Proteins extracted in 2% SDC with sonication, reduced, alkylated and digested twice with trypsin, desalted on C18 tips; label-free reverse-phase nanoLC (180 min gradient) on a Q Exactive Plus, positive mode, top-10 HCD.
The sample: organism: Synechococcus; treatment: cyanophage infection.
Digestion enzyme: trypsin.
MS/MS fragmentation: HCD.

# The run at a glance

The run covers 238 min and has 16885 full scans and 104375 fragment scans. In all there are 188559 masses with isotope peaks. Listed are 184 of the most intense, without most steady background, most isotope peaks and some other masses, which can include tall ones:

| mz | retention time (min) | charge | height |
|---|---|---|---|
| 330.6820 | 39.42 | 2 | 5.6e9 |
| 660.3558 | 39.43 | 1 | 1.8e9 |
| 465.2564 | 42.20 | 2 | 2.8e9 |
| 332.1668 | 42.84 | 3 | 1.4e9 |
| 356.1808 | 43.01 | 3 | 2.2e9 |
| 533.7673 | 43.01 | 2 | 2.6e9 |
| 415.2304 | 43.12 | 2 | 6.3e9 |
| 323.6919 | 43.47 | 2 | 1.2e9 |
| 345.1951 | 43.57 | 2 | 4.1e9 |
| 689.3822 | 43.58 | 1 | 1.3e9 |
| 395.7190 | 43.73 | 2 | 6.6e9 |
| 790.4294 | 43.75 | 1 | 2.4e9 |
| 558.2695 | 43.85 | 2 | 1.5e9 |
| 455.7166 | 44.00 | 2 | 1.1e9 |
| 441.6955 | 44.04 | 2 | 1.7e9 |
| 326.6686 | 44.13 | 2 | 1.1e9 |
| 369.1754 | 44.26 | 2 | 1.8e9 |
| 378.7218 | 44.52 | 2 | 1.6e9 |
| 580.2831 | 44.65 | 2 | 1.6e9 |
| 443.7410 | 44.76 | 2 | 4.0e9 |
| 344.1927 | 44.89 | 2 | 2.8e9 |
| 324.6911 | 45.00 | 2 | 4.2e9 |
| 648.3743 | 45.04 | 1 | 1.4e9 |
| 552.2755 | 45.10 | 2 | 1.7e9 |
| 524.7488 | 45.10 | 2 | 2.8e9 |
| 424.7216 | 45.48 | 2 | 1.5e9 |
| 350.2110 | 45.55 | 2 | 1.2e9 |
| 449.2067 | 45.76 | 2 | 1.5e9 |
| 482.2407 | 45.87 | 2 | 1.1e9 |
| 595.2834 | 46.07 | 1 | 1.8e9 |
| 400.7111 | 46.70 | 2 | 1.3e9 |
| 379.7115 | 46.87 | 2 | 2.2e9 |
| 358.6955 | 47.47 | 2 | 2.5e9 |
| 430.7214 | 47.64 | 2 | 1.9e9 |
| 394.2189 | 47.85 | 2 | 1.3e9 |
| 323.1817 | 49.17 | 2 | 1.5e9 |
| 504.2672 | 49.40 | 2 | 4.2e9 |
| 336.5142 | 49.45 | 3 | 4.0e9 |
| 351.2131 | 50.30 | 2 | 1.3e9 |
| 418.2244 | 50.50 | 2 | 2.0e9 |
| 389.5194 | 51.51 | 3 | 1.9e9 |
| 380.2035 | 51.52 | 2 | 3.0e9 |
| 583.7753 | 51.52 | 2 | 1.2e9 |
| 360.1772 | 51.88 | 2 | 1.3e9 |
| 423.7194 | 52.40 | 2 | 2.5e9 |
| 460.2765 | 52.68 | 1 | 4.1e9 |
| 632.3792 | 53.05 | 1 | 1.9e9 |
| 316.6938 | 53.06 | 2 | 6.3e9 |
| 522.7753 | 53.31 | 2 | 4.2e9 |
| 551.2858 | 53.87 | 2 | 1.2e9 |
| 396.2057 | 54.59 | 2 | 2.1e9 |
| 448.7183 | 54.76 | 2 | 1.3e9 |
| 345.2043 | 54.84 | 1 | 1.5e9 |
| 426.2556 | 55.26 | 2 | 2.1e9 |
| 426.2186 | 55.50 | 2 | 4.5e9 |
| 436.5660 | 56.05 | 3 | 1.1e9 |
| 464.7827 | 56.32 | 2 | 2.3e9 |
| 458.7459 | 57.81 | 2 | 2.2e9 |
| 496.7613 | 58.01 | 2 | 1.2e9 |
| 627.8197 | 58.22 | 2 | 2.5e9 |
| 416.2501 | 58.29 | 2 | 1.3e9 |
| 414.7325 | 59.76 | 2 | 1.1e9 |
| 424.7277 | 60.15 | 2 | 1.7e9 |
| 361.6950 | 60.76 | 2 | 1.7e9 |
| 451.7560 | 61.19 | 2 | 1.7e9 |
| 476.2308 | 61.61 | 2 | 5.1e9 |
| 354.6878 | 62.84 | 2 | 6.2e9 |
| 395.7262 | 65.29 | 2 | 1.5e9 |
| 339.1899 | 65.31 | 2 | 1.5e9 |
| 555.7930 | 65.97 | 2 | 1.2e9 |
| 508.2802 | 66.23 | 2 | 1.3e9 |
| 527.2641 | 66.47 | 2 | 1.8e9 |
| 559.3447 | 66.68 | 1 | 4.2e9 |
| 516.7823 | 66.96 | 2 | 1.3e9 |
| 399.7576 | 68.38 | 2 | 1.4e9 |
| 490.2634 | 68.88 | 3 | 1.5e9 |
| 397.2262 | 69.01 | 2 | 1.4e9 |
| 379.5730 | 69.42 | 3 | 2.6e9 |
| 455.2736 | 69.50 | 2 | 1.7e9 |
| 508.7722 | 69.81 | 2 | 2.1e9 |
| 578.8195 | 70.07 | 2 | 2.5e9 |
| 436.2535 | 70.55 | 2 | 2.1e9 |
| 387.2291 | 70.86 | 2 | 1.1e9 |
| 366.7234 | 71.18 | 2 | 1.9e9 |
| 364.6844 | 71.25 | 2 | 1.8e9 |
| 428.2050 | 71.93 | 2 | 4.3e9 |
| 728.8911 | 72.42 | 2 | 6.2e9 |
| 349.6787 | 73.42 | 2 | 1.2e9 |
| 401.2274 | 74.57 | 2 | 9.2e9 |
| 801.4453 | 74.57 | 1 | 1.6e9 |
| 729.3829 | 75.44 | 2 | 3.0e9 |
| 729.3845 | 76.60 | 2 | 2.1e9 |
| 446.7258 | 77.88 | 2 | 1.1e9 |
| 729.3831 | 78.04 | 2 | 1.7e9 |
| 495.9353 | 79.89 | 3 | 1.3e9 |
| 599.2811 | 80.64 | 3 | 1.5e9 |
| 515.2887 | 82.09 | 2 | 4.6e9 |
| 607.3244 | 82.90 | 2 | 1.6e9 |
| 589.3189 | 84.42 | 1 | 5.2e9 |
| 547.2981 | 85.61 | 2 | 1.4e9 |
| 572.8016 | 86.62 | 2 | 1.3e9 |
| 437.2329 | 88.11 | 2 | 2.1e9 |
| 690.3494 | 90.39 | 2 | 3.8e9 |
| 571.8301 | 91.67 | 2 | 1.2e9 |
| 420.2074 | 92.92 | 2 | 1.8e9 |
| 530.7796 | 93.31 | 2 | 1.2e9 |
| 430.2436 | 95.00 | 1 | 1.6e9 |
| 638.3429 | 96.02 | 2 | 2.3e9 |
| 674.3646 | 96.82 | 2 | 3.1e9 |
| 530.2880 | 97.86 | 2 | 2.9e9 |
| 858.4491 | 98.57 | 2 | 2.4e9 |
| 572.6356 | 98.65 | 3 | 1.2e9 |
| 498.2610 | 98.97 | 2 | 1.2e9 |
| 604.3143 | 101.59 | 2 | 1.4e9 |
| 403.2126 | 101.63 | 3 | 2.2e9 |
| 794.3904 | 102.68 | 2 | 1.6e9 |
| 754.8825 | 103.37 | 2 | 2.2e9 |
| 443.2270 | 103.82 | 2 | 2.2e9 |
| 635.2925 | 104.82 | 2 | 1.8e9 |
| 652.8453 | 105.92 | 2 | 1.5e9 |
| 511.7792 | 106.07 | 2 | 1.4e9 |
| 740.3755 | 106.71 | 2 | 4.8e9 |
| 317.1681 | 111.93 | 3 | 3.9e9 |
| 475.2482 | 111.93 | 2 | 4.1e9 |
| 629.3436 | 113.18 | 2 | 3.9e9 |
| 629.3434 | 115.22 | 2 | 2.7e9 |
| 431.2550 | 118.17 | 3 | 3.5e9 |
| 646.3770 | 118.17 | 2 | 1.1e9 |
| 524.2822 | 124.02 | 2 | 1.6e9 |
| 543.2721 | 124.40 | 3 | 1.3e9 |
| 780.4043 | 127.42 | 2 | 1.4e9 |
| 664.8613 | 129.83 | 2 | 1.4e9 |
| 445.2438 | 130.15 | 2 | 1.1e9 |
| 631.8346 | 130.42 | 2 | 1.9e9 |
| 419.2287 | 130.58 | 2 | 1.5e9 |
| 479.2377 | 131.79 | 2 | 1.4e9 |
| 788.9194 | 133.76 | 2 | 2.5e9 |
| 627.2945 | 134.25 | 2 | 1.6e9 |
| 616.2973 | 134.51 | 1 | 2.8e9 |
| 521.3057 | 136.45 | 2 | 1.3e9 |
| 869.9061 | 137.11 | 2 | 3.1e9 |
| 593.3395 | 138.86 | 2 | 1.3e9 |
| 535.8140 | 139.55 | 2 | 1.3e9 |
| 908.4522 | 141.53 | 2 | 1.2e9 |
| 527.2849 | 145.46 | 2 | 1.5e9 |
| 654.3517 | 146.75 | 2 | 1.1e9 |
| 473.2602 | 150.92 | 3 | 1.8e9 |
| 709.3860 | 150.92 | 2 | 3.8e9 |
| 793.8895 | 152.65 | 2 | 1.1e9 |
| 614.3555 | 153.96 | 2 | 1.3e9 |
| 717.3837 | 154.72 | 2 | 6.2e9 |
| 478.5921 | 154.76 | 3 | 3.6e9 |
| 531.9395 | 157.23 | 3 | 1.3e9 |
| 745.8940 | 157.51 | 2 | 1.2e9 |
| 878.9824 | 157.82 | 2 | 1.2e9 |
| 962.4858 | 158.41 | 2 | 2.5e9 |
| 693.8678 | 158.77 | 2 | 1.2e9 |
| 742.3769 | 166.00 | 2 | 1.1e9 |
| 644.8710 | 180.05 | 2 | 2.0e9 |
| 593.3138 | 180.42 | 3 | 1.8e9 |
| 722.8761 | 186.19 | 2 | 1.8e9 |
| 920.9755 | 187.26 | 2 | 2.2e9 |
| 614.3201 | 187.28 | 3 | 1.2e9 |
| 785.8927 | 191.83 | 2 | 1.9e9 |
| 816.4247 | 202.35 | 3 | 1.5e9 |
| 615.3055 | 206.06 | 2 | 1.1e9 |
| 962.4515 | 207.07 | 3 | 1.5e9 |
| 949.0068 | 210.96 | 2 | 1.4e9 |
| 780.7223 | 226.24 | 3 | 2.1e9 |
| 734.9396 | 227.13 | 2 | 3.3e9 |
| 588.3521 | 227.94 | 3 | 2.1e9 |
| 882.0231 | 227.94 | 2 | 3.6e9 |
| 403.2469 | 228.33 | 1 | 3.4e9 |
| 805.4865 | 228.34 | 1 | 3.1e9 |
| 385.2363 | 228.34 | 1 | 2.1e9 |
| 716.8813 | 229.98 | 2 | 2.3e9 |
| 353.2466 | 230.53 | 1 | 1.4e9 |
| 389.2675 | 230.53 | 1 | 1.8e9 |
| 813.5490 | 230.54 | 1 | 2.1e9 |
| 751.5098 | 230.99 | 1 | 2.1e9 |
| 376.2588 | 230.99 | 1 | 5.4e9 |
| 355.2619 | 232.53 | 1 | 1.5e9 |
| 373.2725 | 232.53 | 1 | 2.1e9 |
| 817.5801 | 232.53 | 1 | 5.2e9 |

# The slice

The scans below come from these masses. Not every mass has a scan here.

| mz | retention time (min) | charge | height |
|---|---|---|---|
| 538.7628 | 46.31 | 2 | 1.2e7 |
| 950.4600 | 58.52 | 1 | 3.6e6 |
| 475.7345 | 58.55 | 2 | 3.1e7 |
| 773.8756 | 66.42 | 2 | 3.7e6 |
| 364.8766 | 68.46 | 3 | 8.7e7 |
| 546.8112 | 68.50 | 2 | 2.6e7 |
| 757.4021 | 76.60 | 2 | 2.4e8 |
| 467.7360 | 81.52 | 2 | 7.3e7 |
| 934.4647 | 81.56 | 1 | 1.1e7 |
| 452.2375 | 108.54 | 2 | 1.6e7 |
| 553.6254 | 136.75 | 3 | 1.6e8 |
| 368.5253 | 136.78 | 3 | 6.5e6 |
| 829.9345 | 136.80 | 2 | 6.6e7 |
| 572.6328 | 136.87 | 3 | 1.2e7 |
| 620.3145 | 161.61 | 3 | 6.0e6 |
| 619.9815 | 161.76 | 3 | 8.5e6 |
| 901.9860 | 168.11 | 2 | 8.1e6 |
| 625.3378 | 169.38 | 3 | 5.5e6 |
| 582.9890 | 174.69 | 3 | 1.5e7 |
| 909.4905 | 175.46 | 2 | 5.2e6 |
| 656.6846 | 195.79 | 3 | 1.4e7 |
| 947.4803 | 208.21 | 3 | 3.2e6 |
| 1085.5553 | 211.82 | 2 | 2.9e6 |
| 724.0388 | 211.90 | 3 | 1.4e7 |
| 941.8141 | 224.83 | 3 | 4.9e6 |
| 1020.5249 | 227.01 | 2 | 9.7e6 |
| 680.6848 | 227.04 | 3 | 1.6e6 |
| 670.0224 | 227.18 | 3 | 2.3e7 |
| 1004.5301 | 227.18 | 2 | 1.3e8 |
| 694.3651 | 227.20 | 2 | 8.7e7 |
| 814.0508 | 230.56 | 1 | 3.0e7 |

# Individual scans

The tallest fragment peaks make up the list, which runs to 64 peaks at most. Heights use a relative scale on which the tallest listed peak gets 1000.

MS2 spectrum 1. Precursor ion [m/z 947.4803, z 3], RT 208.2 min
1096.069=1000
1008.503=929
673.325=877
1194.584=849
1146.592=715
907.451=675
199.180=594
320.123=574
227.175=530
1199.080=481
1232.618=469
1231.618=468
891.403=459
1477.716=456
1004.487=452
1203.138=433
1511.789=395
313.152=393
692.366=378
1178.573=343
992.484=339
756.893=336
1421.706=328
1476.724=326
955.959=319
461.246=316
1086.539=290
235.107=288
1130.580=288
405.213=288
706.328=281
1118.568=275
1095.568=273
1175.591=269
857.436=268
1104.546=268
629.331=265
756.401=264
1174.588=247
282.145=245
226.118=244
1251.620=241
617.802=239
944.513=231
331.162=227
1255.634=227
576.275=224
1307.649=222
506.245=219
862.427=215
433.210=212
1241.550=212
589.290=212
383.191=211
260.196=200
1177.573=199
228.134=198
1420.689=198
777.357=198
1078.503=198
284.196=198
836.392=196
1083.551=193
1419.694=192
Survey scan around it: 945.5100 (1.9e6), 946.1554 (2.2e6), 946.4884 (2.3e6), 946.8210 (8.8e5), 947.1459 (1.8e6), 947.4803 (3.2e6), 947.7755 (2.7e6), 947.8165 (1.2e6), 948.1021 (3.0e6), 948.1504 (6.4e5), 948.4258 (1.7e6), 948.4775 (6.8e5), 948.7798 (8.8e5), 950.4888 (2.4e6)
Fragment matches: 260.196 -> y2 | 692.366 -> y6 | 1008.503 -> y9 | 1194.584 -> y10 | 1421.706 -> y12 | 227.175 -> b2 | 1177.573 -> b11 | 1130.580 -> y10-CH4SO | 199.180 -> a2 | 1178.573 -> b11 13C
Putative IDs:
1. ILYSTDDVAQAGALNLWTSQGM(ox)EVLK at M+1 0.90

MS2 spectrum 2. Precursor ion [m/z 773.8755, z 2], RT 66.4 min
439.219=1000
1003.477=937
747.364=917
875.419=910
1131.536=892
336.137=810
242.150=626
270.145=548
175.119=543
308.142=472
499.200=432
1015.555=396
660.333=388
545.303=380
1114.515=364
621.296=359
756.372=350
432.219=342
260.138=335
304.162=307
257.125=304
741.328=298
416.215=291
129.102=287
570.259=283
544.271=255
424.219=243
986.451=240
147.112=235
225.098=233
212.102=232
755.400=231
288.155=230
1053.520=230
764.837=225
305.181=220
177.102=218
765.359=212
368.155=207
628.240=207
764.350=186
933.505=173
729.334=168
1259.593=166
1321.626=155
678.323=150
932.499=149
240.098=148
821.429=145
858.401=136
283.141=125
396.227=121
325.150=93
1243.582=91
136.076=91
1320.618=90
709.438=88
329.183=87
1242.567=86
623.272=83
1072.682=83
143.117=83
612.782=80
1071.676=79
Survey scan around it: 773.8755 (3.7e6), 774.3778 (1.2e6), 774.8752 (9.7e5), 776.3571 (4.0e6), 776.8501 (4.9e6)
Fragment matches: 175.119 -> y1 | 304.162 -> y2 | 432.219 -> y3 | 545.303 -> y4 | 660.333 -> y5 | 747.364 -> y6 | 875.419 -> y7 | 1003.477 -> y8 | 1131.536 -> y9 | 1259.593 -> y10 | 288.155 -> b3 | 416.215 -> b4 | 544.271 -> b5 | 1243.582 -> b11 | 858.401 -> y7-NH3 | 986.451 -> y8-NH3 | 1114.515 -> y9-NH3 | 1242.567 -> y10-NH3 | 621.296 -> y10-H2O(2+) | 678.323 -> y11-NH3(2+) | 270.145 -> b3-H2O | 765.359 -> precursor-NH3(2+) | 242.150 -> int LQ | 257.125 -> int QQ | 329.183 -> int SLQ
Putative IDs:
1. SSLQQQQSDLQER 0.99

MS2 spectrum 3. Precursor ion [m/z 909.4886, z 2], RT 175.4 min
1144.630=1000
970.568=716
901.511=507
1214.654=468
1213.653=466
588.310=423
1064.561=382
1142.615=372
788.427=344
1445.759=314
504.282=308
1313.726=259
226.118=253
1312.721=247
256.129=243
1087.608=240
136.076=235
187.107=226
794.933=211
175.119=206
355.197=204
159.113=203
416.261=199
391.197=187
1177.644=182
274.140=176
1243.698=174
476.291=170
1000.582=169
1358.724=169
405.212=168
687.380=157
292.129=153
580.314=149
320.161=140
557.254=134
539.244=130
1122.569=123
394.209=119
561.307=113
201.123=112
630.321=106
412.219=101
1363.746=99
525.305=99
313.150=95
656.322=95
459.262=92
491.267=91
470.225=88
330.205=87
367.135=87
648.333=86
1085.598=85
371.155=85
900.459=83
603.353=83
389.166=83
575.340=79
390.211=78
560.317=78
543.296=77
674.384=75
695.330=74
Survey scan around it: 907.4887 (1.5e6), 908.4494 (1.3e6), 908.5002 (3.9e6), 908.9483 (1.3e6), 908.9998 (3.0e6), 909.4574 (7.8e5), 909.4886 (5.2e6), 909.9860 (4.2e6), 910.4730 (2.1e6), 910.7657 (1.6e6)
Fragment matches: 175.119 -> y1 | 416.261 -> y4 | 588.310 -> y6 | 687.380 -> y7 | 788.427 -> y8 | 901.511 -> y9 | 1000.582 -> y10 | 1087.608 -> y11 | 1144.630 -> y12 | 1243.698 -> y13 | 1358.724 -> y14 | 1445.759 -> y15 | 187.107 -> b2 | 274.140 -> b3 | 256.129 -> b3-H2O | 355.197 -> b4-H2O | 557.254 -> b6-H2O | 656.322 -> b7-H2O | 159.113 -> a2 | 201.123 -> int TV | 389.166 -> int SVSN(deam)
Putative IDs:
1. SVSVSN(deam)VGSVLTVGDGIAR 0.99

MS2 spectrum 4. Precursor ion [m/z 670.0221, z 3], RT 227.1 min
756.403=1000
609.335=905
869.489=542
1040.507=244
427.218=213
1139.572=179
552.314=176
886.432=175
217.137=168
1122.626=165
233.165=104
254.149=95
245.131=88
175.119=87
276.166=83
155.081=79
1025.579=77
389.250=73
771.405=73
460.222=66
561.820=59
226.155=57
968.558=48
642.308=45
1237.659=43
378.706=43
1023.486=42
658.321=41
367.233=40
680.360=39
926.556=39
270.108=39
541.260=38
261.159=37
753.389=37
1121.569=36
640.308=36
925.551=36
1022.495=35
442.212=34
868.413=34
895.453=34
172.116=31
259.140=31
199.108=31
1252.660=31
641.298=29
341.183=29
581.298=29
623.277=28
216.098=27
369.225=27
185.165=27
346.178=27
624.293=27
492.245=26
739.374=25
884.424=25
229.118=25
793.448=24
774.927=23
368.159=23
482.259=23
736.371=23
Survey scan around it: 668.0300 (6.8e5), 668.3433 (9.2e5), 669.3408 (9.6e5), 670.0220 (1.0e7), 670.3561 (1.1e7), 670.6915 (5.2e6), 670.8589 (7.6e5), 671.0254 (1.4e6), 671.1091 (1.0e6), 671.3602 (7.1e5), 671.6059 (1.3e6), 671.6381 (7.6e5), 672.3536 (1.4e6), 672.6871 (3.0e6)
Fragment matches: 175.119 -> y1 | 276.166 -> y2 | 389.250 -> y3 | 552.314 -> y4 | 609.335 -> y5 | 756.403 -> y6 | 378.706 -> y6(2+) | 869.489 -> y7 | 968.558 -> y8 | 1025.579 -> y9 | 1122.626 -> y10 | 561.820 -> y10(2+) | 1237.659 -> y11 | 774.927 -> y14(2+) | 245.131 -> b2 | 346.178 -> b3 | 460.222 -> b4 | 658.321 -> b6 | 771.405 -> b7 | 886.432 -> b8 | 1040.507 -> b10 | 1139.572 -> b11 | 1252.660 -> b12 | 259.140 -> y2-NH3 | 739.374 -> y6-NH3 | 442.212 -> b4-H2O | 640.308 -> b6-H2O | 641.298 -> b6-NH3 | 753.389 -> b7-H2O | 1022.495 -> b10-H2O | 1023.486 -> b10-NH3 | 1121.569 -> b11-H2O | 217.137 -> a2 | 155.081 -> int PG | 199.108 -> int PT | 216.098 -> int TN | 229.118 -> int LD | 233.165 -> int IF-CO | 254.149 -> int PGV | 261.159 -> int IF | 270.108 -> int DPG | 367.233 -> int PGVI | 368.159 -> int FGY | 427.218 -> int PTLD
Putative IDs:
1. MITNPTLDPGVIFGYLTR 0.99

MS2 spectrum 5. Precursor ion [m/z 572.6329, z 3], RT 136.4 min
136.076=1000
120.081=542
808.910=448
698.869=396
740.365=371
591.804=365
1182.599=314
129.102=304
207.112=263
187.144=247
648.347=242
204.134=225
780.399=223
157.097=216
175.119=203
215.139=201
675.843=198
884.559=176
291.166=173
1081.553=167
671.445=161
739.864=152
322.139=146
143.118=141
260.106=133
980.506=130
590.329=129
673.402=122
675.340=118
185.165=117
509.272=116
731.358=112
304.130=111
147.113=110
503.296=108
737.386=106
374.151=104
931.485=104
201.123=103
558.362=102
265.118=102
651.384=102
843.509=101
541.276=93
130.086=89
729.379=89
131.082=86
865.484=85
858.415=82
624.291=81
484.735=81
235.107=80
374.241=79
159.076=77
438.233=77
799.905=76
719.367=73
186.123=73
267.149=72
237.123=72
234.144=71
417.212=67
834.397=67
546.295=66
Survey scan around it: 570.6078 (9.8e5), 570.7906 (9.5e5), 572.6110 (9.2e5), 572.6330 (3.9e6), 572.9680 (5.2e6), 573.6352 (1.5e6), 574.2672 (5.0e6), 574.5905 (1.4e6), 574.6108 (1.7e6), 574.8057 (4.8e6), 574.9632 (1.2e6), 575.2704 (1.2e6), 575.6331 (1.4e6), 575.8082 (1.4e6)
Fragment matches: -
Putative IDs: no reliable match

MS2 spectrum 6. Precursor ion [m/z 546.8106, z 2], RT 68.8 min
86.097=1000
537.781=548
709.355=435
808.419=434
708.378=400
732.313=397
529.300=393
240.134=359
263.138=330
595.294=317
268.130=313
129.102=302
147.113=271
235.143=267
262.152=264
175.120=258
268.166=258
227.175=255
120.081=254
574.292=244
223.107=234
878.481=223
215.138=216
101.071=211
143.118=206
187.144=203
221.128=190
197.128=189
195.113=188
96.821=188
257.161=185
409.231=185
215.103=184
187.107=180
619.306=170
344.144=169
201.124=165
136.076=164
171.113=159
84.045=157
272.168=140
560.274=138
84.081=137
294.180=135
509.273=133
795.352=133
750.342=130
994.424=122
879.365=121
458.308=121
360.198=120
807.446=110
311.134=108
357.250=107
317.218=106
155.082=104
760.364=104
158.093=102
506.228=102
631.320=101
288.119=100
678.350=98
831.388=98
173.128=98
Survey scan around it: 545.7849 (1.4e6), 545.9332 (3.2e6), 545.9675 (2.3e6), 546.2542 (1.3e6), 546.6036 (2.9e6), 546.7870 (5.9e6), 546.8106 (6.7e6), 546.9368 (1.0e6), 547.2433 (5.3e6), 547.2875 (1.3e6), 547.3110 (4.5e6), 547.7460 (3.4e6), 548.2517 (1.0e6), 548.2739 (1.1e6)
Fragment matches: 175.120 -> y1 | 272.168 -> y2 | 409.231 -> y3 | 595.294 -> y5 | 708.378 -> y6 | 807.446 -> y7 | 878.481 -> y8 | 215.138 -> b2 | 158.093 -> y1-NH3 | 197.128 -> b2-H2O | 268.166 -> b3-H2O | 187.144 -> a2 | 86.097 -> imm. L/I
Putative IDs:
1. LTAVLADHPR 0.99

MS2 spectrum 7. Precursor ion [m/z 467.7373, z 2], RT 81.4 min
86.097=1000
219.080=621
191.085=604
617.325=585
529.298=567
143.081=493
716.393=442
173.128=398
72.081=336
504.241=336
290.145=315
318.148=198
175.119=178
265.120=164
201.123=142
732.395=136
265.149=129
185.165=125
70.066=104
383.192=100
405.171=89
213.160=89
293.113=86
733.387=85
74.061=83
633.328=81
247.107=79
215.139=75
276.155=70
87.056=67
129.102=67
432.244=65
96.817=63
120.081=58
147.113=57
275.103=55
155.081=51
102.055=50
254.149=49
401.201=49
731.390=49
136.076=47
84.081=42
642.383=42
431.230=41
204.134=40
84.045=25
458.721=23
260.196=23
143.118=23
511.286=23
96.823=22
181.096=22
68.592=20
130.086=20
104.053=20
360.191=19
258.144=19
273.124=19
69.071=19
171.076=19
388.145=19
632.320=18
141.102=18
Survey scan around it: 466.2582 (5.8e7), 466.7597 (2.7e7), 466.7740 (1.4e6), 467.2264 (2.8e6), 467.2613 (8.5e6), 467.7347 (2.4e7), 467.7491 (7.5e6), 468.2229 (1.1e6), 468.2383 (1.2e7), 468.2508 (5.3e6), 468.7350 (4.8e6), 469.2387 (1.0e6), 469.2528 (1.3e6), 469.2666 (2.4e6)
Fragment matches: 175.119 -> y1 | 290.145 -> y2 | 405.171 -> y3 | 504.241 -> y4 | 617.325 -> y5 | 716.393 -> y6 | 219.080 -> b2 | 318.148 -> b3 | 431.230 -> b4 | 388.145 -> y3-NH3 | 191.085 -> a2 | 185.165 -> int VL-CO | 213.160 -> int VL | 72.081 -> imm. V | 86.097 -> imm. L/I | 104.053 -> imm. M
Putative IDs:
1. SMVLVDDR 0.99

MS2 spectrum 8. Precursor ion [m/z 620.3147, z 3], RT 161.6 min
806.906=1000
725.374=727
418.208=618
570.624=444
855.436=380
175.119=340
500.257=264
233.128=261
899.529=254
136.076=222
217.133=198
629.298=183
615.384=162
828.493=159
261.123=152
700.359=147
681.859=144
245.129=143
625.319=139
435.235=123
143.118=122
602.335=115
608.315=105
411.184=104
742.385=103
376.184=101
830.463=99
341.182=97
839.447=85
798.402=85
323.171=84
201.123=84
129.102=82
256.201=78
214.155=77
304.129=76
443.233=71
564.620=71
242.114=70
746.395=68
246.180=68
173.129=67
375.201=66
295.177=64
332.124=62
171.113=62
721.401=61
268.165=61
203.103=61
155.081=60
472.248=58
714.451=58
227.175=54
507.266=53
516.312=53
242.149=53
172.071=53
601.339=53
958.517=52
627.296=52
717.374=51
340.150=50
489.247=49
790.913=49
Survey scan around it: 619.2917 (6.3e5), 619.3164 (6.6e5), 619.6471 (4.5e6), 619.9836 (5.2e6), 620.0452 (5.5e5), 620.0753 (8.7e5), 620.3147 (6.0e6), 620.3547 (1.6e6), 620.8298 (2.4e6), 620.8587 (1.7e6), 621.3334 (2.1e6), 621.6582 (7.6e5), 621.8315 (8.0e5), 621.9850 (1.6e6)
Fragment matches: 175.119 -> y1 | 507.266 -> y4 | 721.401 -> y6 | 681.859 -> y11(2+) | 725.374 -> y12(2+) | 806.906 -> y13(2+) | 855.436 -> y14(2+) | 570.624 -> y14(3+) | 245.129 -> b2 | 608.315 -> b5 | 625.319 -> b10(2+) | 798.402 -> y13-NH3(2+) | 217.133 -> a2 | 136.076 -> imm. Y
Putative IDs:
1. FPYSLNREELTANFR at M+2 0.99

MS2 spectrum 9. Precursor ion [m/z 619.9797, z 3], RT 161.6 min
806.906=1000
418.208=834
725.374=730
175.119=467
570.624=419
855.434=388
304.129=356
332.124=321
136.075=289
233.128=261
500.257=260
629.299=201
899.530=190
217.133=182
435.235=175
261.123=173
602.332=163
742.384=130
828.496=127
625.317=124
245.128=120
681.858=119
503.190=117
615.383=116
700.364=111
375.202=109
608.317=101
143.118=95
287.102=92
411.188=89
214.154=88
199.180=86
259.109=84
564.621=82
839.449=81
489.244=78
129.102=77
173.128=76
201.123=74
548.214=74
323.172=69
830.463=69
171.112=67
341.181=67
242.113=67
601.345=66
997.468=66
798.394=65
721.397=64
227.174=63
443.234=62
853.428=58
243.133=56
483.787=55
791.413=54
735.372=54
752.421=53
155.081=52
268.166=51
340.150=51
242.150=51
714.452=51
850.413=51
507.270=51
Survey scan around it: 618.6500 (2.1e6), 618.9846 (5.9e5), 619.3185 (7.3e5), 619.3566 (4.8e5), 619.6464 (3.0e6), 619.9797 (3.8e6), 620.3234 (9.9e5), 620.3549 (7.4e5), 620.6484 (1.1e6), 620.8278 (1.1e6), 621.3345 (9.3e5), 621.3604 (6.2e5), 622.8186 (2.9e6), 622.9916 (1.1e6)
Fragment matches: 175.119 -> y1 | 507.270 -> y4 | 721.397 -> y6 | 681.858 -> y11(2+) | 725.374 -> y12(2+) | 806.906 -> y13(2+) | 855.434 -> y14(2+) | 570.624 -> y14(3+) | 245.128 -> b2 | 625.317 -> b10(2+) | 798.394 -> y13-NH3(2+) | 217.133 -> a2 | 136.075 -> imm. Y
Putative IDs:
1. FPYSLNREELTANFR at M+1 0.99

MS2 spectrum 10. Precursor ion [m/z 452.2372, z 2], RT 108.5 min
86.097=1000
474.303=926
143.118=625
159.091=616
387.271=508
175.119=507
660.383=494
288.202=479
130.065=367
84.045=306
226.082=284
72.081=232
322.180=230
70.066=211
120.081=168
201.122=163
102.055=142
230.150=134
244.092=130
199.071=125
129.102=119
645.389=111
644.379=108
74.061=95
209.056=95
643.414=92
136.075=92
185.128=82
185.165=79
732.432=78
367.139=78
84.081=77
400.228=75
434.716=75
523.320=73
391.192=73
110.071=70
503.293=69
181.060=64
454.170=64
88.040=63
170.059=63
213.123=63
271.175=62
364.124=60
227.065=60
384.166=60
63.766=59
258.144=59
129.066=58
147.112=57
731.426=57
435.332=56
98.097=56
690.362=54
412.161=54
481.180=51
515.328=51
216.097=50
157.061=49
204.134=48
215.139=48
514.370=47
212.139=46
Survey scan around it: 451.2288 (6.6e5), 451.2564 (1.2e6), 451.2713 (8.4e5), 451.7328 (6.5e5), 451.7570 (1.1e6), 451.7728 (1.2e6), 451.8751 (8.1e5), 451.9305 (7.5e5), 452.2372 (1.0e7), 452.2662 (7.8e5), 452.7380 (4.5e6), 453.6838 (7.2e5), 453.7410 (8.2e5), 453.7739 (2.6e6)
Fragment matches: 175.119 -> y1 | 288.202 -> y2 | 387.271 -> y3 | 474.303 -> y4 | 660.383 -> y5 | 244.092 -> b2 | 271.175 -> y2-NH3 | 322.180 -> y5-NH3(2+) | 226.082 -> b2-H2O | 227.065 -> b2-NH3 | 412.161 -> b3-H2O | 102.055 -> a1 | 216.097 -> a2 | 72.081 -> imm. V | 84.045 -> imm. E-H2O | 86.097 -> imm. L/I | 159.091 -> imm. W
Putative IDs:
1. ENWSVLR 0.98

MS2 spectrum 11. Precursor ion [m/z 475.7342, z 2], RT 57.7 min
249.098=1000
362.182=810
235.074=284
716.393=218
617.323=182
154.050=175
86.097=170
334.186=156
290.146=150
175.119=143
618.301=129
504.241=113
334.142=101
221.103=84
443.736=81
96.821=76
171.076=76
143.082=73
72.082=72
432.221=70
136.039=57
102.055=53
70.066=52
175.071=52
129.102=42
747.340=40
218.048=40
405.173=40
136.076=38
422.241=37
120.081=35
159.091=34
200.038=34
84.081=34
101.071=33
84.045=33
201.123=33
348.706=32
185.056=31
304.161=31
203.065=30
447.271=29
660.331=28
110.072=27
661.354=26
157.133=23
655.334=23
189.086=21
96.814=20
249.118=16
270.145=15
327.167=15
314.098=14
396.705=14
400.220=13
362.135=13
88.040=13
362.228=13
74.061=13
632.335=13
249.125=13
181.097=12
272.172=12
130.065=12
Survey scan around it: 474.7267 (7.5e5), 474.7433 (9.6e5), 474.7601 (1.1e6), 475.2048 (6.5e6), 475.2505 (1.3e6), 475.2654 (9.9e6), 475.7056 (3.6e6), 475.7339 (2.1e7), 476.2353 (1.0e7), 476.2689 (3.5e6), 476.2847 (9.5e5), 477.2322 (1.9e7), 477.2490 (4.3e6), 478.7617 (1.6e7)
Relative to scan 7, the neutral mass is about 15.99 Da heavier. The peaks in common include that scan's y1, y2, y3, y4, y5 and y6. Shifted by that mass: scan 7's b2 to 235.074, b3 to 334.142.
Fragment matches: 175.119 -> y1 | 290.146 -> y2 | 405.173 -> y3 | 504.241 -> y4 | 617.323 -> y5 | 716.393 -> y6 | 432.221 -> y7(2+) | 235.074 -> b2 | 334.142 -> b3 | 400.220 -> y7-CH4SO(2+) | 171.076 -> b2-CH4SO | 270.145 -> b3-CH4SO | 443.736 -> precursor-CH4SO(2+) | 72.082 -> imm. V | 86.097 -> imm. L/I | 88.040 -> imm. D
Putative IDs:
1. SM(ox)VLVDDR 0.99

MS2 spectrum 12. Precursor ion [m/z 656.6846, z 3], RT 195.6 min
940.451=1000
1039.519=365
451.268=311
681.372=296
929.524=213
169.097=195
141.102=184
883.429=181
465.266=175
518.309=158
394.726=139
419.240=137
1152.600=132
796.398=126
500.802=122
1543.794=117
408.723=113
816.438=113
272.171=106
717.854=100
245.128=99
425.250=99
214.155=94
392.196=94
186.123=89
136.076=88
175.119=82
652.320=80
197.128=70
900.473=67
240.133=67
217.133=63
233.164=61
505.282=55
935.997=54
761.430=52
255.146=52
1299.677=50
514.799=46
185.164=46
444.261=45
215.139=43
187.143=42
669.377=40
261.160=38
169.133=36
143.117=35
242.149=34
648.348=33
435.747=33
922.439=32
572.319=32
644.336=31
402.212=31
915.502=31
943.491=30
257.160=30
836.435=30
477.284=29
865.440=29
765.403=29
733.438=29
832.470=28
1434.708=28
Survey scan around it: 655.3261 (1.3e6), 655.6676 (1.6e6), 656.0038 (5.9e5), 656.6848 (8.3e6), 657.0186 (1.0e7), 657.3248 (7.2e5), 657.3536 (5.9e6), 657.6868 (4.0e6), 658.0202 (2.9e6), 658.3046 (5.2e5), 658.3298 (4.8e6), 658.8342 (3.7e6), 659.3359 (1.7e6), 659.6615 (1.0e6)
Fragment matches: 175.119 -> y1 | 272.171 -> y2 | 419.240 -> y3 | 518.309 -> y4 | 681.372 -> y5 | 796.398 -> y6 | 883.429 -> y7 | 940.451 -> y8 | 1039.519 -> y9 | 1152.600 -> y10 | 1299.677 -> y11 | 1543.794 -> y13 | 900.473 -> y16(2+) | 935.997 -> y17(2+) | 169.097 -> b2 | 240.133 -> b3 | 425.250 -> b5 | 669.377 -> b7 | 816.438 -> b8 | 408.723 -> b8(2+) | 929.524 -> b9 | 465.266 -> b9(2+) | 514.799 -> b10(2+) | 644.336 -> b13(2+) | 255.146 -> y2-NH3 | 402.212 -> y3-NH3 | 922.439 -> y8-H2O | 505.282 -> b6-NH3 | 141.102 -> a2 | 186.123 -> int GK | 217.133 -> int PF-CO | 233.164 -> int FL-CO | 245.128 -> int PF | 257.160 -> int AGK | 261.160 -> int FL | 392.196 -> int PFF | 136.076 -> imm. Y
Putative IDs:
1. PAAGKPFFLVGSDYVFPR 0.99

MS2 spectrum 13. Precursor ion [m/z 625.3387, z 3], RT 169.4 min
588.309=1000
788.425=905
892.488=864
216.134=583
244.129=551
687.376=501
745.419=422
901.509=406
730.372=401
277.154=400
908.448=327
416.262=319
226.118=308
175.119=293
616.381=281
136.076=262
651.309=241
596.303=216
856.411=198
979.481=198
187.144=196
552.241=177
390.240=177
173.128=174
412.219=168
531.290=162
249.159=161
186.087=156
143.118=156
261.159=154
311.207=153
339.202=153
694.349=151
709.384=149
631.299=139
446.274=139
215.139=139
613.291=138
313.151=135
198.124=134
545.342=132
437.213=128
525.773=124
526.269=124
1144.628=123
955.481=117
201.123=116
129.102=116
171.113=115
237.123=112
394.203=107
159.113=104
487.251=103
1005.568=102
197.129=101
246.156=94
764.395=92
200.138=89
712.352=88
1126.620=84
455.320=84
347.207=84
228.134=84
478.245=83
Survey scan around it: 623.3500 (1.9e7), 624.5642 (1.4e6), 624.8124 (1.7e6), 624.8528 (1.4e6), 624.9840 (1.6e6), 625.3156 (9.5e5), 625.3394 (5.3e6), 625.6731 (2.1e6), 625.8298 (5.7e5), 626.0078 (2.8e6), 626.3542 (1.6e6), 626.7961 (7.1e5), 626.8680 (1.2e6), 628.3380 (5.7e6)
Compared with scan 3, the neutral mass is about 56.03 Da heavier. Shared peaks include that scan's y1, y4, y6, y7, y8, y9 and y12.
Fragment matches: 175.119 -> y1 | 246.156 -> y2 | 416.262 -> y4 | 531.290 -> y5 | 588.309 -> y6 | 687.376 -> y7 | 788.425 -> y8 | 901.509 -> y9 | 1144.628 -> y12 | 244.129 -> b2 | 631.299 -> b6 | 730.372 -> b7 | 1126.620 -> y12-H2O | 226.118 -> b2-H2O | 313.151 -> b3-H2O | 412.219 -> b4-H2O | 613.291 -> b6-H2O | 856.411 -> b9-H2O | 955.481 -> b10-H2O | 216.134 -> a2 | 143.118 -> int GI-CO | 171.113 -> int GI | 173.128 -> int TV-CO | 187.144 -> int LT-CO | 197.129 -> int LT-H2O | 201.123 -> int TV | 215.139 -> int LT
Putative IDs:
1. (cam)-SVSVSNVGSVLTVGDGIAR 0.60

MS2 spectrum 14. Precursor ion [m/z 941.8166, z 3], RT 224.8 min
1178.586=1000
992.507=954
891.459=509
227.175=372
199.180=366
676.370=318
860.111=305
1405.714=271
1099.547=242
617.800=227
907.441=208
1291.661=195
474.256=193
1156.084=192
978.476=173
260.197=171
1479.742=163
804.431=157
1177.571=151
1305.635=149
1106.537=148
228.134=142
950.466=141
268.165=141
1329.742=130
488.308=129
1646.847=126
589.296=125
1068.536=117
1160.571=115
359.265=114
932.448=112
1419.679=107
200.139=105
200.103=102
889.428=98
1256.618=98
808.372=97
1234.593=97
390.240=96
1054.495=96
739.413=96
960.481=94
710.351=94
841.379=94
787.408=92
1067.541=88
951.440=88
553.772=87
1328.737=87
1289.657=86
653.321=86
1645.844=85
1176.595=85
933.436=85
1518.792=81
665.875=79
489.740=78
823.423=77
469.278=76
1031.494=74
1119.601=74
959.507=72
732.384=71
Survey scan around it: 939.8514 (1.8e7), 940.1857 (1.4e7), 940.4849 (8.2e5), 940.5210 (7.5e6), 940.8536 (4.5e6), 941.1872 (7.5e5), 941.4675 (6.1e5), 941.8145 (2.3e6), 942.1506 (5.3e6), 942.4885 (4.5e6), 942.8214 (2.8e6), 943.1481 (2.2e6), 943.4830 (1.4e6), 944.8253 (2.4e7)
Fragment matches: 260.197 -> y2 | 359.265 -> y3 | 488.308 -> y4 | 676.370 -> y6 | 804.431 -> y7 | 891.459 -> y8 | 992.507 -> y9 | 1178.586 -> y10 | 1291.661 -> y11 | 1405.714 -> y12 | 1518.792 -> y13 | 1646.847 -> y15 | 227.175 -> b2 | 390.240 -> b3 | 808.372 -> b7 | 907.441 -> b8 | 978.476 -> b9 | 1106.537 -> b10 | 1177.571 -> b11 | 1234.593 -> b12 | 1305.635 -> b13 | 1645.844 -> b16 | 787.408 -> y7-NH3 | 1160.571 -> y10-H2O | 889.428 -> b8-H2O | 199.180 -> a2 | 200.103 -> int AQ | 200.139 -> int LN-CO | 228.134 -> int LN
Putative IDs:
1. ILYSTDDVAQAGALNLWTSQGMEVLK 0.99

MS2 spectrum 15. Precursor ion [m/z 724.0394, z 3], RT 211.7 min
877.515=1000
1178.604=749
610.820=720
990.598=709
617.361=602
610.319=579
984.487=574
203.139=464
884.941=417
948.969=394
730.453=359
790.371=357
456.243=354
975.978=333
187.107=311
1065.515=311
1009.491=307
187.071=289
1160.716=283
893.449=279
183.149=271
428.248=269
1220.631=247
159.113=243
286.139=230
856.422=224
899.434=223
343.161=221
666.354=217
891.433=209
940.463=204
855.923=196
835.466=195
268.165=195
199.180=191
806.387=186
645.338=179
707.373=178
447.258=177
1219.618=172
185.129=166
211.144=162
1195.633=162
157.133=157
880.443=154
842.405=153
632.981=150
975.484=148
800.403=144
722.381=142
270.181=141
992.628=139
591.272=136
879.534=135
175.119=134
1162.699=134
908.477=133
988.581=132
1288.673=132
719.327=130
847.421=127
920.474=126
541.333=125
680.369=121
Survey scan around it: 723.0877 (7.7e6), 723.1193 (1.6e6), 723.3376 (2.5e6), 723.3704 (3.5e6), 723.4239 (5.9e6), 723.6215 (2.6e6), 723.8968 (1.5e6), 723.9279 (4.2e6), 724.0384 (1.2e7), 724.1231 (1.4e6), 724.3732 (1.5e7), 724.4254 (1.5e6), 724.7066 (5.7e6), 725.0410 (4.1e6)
Fragment matches: 203.139 -> y2 | 187.107 -> b2 | 722.381 -> b7 | 835.466 -> b8 | 1065.515 -> b10 | 1178.604 -> b11 | 884.941 -> b16(2+) | 948.969 -> b17(2+) | 984.487 -> b18(2+) | 185.129 -> y2-H2O | 975.484 -> y9-NH3 | 268.165 -> b3-H2O | 645.338 -> b12-NH3(2+) | 680.369 -> b13-H2O(2+) | 940.463 -> b17-NH3(2+) | 975.978 -> b18-NH3(2+) | 159.113 -> a2 | 270.181 -> int VGL | 428.248 -> int DIKA
Putative IDs:
1. VSVGLEHIDDIKADFEQALA 0.90

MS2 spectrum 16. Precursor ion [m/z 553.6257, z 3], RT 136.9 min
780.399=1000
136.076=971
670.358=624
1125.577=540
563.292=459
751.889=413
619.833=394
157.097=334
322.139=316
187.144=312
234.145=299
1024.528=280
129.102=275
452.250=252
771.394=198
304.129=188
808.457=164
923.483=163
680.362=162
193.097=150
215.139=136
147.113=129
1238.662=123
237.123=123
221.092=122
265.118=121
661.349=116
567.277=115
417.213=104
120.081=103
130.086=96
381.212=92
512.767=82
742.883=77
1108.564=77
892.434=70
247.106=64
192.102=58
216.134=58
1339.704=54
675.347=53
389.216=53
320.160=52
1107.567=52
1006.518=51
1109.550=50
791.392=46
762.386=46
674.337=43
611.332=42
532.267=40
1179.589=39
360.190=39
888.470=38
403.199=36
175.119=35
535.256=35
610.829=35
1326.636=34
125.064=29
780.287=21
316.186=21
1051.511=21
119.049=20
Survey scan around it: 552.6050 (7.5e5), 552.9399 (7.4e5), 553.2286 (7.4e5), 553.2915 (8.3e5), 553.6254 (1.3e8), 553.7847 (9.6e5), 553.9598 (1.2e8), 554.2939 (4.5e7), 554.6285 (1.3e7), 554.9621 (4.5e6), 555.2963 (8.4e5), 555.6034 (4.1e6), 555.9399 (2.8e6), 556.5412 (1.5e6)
Fragment matches: 147.113 -> y1 | 234.145 -> y2 | 381.212 -> y3 | 452.250 -> y4 | 567.277 -> y5 | 680.362 -> y6 | 808.457 -> y7 | 923.483 -> y8 | 1024.528 -> y9 | 512.767 -> y9(2+) | 1125.577 -> y10 | 563.292 -> y10(2+) | 1238.662 -> y11 | 619.833 -> y11(2+) | 1339.704 -> y12 | 670.358 -> y12(2+) | 751.889 -> y13(2+) | 780.399 -> y14(2+) | 157.097 -> b2 | 320.160 -> b3 | 130.086 -> y1-NH3 | 216.134 -> y2-H2O | 1006.518 -> y9-H2O | 1107.567 -> y10-H2O | 610.829 -> y11-H2O(2+) | 661.349 -> y12-H2O(2+) | 742.883 -> y13-H2O(2+) | 771.394 -> y14-H2O(2+) | 403.199 -> b4-H2O | 129.102 -> a2 | 187.144 -> int TI-CO | 193.097 -> int GY-CO | 215.139 -> int TI | 221.092 -> int GY | 237.123 -> int YT-CO | 247.106 -> int YT-H2O | 265.118 -> int YT | 304.129 -> int GYT-H2O | 316.186 -> int TIT | 322.139 -> int GYT | 120.081 -> imm. F | 136.076 -> imm. Y | 611.332 -> y11-H2O(2+) 13C
Putative IDs:
1. VGYTITTDKLDAFSK 0.99

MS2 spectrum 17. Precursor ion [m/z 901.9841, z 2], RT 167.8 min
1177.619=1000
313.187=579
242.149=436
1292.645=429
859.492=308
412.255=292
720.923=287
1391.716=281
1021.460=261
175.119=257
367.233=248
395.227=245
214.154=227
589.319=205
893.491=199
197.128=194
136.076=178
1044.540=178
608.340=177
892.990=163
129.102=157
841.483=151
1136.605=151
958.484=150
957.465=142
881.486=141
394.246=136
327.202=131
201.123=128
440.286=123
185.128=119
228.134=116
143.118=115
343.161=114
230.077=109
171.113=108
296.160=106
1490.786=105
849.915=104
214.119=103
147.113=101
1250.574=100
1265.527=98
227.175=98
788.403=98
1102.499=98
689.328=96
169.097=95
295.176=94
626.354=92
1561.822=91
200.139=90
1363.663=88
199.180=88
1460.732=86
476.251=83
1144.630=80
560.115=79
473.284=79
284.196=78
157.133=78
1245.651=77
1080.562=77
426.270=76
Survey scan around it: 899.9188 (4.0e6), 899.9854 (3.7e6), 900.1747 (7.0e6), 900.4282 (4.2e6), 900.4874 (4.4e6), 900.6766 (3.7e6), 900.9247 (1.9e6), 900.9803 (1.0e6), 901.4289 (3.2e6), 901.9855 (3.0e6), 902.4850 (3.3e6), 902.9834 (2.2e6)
Fragment matches: 147.113 -> y1 | 1080.562 -> y11 | 1177.619 -> y12 | 589.319 -> y12(2+) | 1292.645 -> y13 | 1391.716 -> y14 | 1490.786 -> y15 | 1561.822 -> y16 | 242.149 -> b2 | 313.187 -> b3 | 412.255 -> b4 | 626.354 -> b6 | 129.102 -> y1-H2O | 200.139 -> y2-H2O | 201.123 -> y2-NH3 | 295.176 -> b3-H2O | 296.160 -> b3-NH3 | 394.246 -> b4-H2O | 395.227 -> b4-NH3 | 608.340 -> b6-H2O | 214.154 -> a2 | 143.118 -> int AV-CO | 157.133 -> int LA-CO | 171.113 -> int AV | 185.128 -> int LA | 214.119 -> int NV | 284.196 -> int LAV
Putative IDs:
1. QLAVVDPGSFSNVVATAK 0.90

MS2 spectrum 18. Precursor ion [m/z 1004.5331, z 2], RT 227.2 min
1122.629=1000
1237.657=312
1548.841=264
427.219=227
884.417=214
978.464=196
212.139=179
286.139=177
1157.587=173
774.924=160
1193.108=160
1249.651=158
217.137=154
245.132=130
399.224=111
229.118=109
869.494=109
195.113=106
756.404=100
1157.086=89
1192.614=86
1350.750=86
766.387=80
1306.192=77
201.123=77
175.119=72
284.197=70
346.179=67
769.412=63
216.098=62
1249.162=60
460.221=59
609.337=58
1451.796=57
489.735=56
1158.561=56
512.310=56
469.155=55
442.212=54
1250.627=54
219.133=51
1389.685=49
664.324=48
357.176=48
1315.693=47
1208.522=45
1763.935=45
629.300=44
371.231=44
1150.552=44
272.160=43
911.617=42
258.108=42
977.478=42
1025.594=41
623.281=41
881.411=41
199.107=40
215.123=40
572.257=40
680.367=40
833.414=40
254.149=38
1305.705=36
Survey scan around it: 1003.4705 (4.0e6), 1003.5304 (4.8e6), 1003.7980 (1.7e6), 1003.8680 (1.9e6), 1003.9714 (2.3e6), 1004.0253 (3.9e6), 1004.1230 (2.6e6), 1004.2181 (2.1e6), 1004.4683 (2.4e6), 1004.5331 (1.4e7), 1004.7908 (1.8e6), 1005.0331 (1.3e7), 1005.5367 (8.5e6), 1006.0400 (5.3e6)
The same neutral mass as scan 4, in a different charge state and at about the same time. Shared peaks include scan 4's b4, y1, y5, y6, y7, y10, y11 and y14(2+).
Fragment matches: 175.119 -> y1 | 609.337 -> y5 | 756.404 -> y6 | 869.494 -> y7 | 1122.629 -> y10 | 1237.657 -> y11 | 1350.750 -> y12 | 1451.796 -> y13 | 1548.841 -> y14 | 774.924 -> y14(2+) | 1763.935 -> y16 | 245.132 -> b2 | 346.179 -> b3 | 460.221 -> b4 | 442.212 -> b4-H2O | 217.137 -> a2 | 199.107 -> int PT | 201.123 -> int LD-CO | 216.098 -> int TN | 229.118 -> int LD | 254.149 -> int PGV | 427.219 -> int PTLD
Putative IDs:
1. MITNPTLDPGVIFGYLTR 0.99

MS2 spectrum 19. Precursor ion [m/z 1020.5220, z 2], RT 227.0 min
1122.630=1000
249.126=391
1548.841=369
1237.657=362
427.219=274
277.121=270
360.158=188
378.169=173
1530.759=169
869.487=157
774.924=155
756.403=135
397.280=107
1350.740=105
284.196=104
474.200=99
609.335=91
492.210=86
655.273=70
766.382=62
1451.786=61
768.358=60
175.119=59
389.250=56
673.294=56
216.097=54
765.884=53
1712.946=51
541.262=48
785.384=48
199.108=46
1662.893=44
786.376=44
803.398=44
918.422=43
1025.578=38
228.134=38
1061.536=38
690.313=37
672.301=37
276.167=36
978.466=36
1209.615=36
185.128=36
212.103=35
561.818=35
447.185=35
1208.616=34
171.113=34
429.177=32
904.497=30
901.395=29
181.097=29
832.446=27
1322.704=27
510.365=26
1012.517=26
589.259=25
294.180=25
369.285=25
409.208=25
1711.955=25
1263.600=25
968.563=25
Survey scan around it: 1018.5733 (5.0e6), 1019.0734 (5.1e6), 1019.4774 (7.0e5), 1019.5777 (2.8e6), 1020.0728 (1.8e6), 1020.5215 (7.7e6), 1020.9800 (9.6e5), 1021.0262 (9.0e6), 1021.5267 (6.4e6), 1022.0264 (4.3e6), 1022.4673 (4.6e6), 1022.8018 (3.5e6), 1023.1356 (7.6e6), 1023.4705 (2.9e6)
Compared with scan 18, this peptide measures about 31.98 Da heavier. Recurring here: that scan's y6, y7, y10, y11, y12, y13, y14 and y14(2+). Moved by the same mass: that scan's b4 to 492.210.
Fragment matches: 175.119 -> y1 | 276.167 -> y2 | 389.250 -> y3 | 609.335 -> y5 | 756.403 -> y6 | 869.487 -> y7 | 968.563 -> y8 | 1025.578 -> y9 | 1122.630 -> y10 | 561.818 -> y10(2+) | 1237.657 -> y11 | 1350.740 -> y12 | 1451.786 -> y13 | 1548.841 -> y14 | 774.924 -> y14(2+) | 1662.893 -> y15 | 277.121 -> b2 | 378.169 -> b3 | 492.210 -> b4 | 589.259 -> b5 | 690.313 -> b6 | 803.398 -> b7 | 918.422 -> b8 | 360.158 -> b3-H2O | 474.200 -> b4-H2O | 672.301 -> b6-H2O | 785.384 -> b7-H2O | 786.376 -> b7-NH3 | 901.395 -> b8-NH3 | 249.126 -> a2 | 171.113 -> int PT-CO | 181.097 -> int PT-H2O | 199.108 -> int PT | 212.103 -> int NP | 216.097 -> int TN | 427.219 -> int PTLD
Putative IDs:
1. M(diox)ITNPTLDPGVIFGYLTR 0.90

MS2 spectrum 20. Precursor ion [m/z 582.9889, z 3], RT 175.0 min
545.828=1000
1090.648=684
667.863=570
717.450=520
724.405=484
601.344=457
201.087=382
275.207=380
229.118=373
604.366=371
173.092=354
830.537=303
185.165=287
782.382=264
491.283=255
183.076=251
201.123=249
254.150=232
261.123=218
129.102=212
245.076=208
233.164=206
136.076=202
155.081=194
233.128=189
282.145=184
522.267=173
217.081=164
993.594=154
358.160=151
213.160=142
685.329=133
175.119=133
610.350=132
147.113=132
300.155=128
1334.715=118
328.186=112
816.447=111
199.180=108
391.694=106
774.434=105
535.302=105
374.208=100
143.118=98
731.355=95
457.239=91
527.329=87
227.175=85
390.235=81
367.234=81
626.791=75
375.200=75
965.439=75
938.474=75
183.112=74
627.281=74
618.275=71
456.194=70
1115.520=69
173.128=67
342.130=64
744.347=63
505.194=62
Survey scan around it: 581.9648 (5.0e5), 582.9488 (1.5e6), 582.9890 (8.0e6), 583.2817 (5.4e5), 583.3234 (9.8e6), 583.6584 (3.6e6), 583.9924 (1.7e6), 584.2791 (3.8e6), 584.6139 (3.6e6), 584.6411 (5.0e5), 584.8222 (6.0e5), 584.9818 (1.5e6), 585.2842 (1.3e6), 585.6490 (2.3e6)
Fragment matches: 147.113 -> y1 | 275.207 -> y2 | 390.235 -> y3 | 491.283 -> y4 | 604.366 -> y5 | 717.450 -> y6 | 830.537 -> y7 | 993.594 -> y8 | 1090.648 -> y9 | 545.828 -> y9(2+) | 610.350 -> y10(2+) | 1334.715 -> y11 | 667.863 -> y11(2+) | 724.405 -> y12(2+) | 201.087 -> b2 | 300.155 -> b3 | 129.102 -> y1-H2O | 601.344 -> y10-H2O(2+) | 183.076 -> b2-H2O | 282.145 -> b3-H2O | 173.092 -> a2 | 185.165 -> int VL-CO | 199.180 -> int IL-CO | 201.123 -> int LD-CO | 213.160 -> int VL | 217.081 -> int TD | 227.175 -> int IL | 229.118 -> int LD | 233.128 -> int PY-CO | 245.076 -> int DE | 261.123 -> int PY | 328.186 -> int VLD | 342.130 -> int DEP | 358.160 -> int LDE | 374.208 -> int PYI | 505.194 -> int DEPY | 136.076 -> imm. Y
Putative IDs:
1. EAVLDEPYILLTDKK 0.99

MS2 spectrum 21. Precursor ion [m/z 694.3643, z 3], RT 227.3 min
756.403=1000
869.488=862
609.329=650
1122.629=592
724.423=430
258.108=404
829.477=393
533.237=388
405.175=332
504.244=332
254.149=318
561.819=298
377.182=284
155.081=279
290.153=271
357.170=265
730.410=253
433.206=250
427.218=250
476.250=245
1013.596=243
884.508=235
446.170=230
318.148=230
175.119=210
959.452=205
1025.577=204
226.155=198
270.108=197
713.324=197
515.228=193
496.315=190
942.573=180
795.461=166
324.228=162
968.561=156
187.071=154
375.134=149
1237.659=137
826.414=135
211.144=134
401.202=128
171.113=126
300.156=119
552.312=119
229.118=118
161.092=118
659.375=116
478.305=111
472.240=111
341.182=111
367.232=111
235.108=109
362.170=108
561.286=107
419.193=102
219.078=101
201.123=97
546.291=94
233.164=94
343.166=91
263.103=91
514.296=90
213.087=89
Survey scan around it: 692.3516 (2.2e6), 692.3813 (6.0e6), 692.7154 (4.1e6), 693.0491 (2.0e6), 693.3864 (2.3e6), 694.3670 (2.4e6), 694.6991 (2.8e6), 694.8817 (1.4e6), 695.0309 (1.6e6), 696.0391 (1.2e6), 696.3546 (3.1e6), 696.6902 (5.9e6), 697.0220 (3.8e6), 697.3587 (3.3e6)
Relative to scan 18, this peptide measures about 73.02 Da heavier. The peaks in common include scan 18's y1, y5, y6, y7, y10 and y11. Moved by the same mass: scan 18's b2 to 318.148, b3 to 419.193, b4 to 533.237.
Fragment matches: 175.119 -> y1 | 552.312 -> y4 | 609.329 -> y5 | 756.403 -> y6 | 869.488 -> y7 | 968.561 -> y8 | 1025.577 -> y9 | 1122.629 -> y10 | 561.819 -> y10(2+) | 1237.659 -> y11 | 318.148 -> b2 | 419.193 -> b3 | 533.237 -> b4 | 959.452 -> b8 | 254.149 -> b2-CH4SO | 515.228 -> b4-H2O | 713.324 -> b6-H2O | 826.414 -> b7-H2O | 290.153 -> a2 | 155.081 -> int PG | 201.123 -> int LD-CO | 213.087 -> int DP | 229.118 -> int LD | 270.108 -> int DPG | 367.232 -> int PGVI | 427.218 -> int PTLD
Putative IDs:
1. (cam)-M(ox)ITNPTLDPGVIFGYLTR 0.65

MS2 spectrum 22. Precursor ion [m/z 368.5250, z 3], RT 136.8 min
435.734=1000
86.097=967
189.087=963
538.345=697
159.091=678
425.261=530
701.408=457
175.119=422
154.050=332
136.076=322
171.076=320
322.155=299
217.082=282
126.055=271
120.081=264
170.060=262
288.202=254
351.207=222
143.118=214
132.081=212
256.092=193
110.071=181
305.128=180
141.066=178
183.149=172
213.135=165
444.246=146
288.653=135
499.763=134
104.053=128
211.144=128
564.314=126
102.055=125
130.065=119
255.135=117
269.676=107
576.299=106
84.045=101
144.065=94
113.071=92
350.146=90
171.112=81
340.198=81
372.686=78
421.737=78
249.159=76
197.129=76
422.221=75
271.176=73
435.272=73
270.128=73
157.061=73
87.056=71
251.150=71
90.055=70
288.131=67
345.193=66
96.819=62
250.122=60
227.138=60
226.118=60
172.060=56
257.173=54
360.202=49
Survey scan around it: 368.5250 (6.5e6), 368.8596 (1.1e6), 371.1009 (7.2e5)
Fragment matches: 175.119 -> y1 | 288.202 -> y2 | 425.261 -> y3 | 213.135 -> y3(2+) | 538.345 -> y4 | 269.676 -> y4(2+) | 701.408 -> y5 | 351.207 -> y5(2+) | 444.246 -> y6(2+) | 217.082 -> b2 | 271.176 -> y2-NH3 | 435.734 -> y6-NH3(2+) | 499.763 -> y7-H2O(2+) | 189.087 -> a2 | 251.150 -> int LH | 84.045 -> imm. E-H2O | 86.097 -> imm. L/I | 102.055 -> imm. E | 110.071 -> imm. H | 136.076 -> imm. Y | 159.091 -> imm. W
Putative IDs:
1. SEWYLHLR 0.99

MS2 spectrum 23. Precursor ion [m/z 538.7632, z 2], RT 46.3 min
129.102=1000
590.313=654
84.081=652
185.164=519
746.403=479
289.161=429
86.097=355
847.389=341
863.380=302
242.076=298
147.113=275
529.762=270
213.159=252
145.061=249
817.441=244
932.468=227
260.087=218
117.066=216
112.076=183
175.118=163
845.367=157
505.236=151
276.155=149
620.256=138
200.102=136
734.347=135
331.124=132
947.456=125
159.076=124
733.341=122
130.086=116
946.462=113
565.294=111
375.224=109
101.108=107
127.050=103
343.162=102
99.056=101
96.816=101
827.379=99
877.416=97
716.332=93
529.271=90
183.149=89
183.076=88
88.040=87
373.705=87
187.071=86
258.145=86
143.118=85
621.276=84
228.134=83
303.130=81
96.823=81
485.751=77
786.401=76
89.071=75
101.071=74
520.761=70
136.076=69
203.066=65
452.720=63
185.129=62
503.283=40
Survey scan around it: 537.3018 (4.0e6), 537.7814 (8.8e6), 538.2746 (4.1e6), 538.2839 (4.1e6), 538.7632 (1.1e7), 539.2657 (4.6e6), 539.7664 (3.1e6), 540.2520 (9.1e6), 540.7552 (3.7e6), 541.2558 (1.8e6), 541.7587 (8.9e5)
Fragment matches: 147.113 -> y1 | 276.155 -> y2 | 375.224 -> y3 | 503.283 -> y4 | 590.313 -> y5 | 746.403 -> y6 | 373.705 -> y6(2+) | 817.441 -> y7 | 932.468 -> y8 | 145.061 -> b2 | 260.087 -> b3 | 331.124 -> b4 | 129.102 -> y1-H2O | 130.086 -> y1-NH3 | 258.145 -> y2-H2O | 127.050 -> b2-H2O | 242.076 -> b3-H2O | 117.066 -> a2 | 303.130 -> a4 | 529.762 -> precursor-H2O(2+) | 343.162 -> int DAK(fo) | 84.081 -> imm. K-NH3 | 88.040 -> imm. D | 101.071 -> imm. Q | 101.108 -> imm. K
Putative IDs:
1. GSDAK(fo)SQVEK 0.90

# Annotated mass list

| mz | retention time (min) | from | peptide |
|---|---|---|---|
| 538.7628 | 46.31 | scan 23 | GSDAK(fo)SQVEK |
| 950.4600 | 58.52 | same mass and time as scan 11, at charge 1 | SM(ox)VLVDDR |
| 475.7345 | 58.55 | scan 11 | SM(ox)VLVDDR |
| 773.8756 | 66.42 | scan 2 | SSLQQQQSDLQER |
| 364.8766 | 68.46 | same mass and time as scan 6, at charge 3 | LTAVLADHPR |
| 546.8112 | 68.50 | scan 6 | LTAVLADHPR |
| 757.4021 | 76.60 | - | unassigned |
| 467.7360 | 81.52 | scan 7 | SMVLVDDR |
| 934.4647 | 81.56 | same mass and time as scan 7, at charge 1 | SMVLVDDR |
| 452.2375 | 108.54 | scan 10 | ENWSVLR |
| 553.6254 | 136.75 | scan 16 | VGYTITTDKLDAFSK |
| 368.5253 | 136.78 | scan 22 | SEWYLHLR |
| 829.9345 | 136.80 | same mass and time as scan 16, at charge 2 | VGYTITTDKLDAFSK |
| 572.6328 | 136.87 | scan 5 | unassigned |
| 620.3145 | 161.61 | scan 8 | FPYSLNREELTANFR at M+2 |
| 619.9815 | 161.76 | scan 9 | FPYSLNREELTANFR at M+1 |
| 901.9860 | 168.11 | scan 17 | QLAVVDPGSFSNVVATAK |
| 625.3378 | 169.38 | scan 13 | (cam)-SVSVSNVGSVLTVGDGIAR (uncertain) |
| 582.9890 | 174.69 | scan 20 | EAVLDEPYILLTDKK |
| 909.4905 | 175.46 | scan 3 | SVSVSN(deam)VGSVLTVGDGIAR |
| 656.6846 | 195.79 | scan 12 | PAAGKPFFLVGSDYVFPR |
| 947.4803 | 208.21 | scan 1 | ILYSTDDVAQAGALNLWTSQGM(ox)EVLK at M+1 |
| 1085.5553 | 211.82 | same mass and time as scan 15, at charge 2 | VSVGLEHIDDIKADFEQALA |
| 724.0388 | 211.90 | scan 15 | VSVGLEHIDDIKADFEQALA |
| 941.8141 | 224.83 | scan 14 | ILYSTDDVAQAGALNLWTSQGMEVLK |
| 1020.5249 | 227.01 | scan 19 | M(diox)ITNPTLDPGVIFGYLTR |
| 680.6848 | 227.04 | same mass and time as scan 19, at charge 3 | M(diox)ITNPTLDPGVIFGYLTR |
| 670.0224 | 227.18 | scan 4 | MITNPTLDPGVIFGYLTR |
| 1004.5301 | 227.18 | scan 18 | MITNPTLDPGVIFGYLTR |
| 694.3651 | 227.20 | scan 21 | (cam)-M(ox)ITNPTLDPGVIFGYLTR (uncertain) |
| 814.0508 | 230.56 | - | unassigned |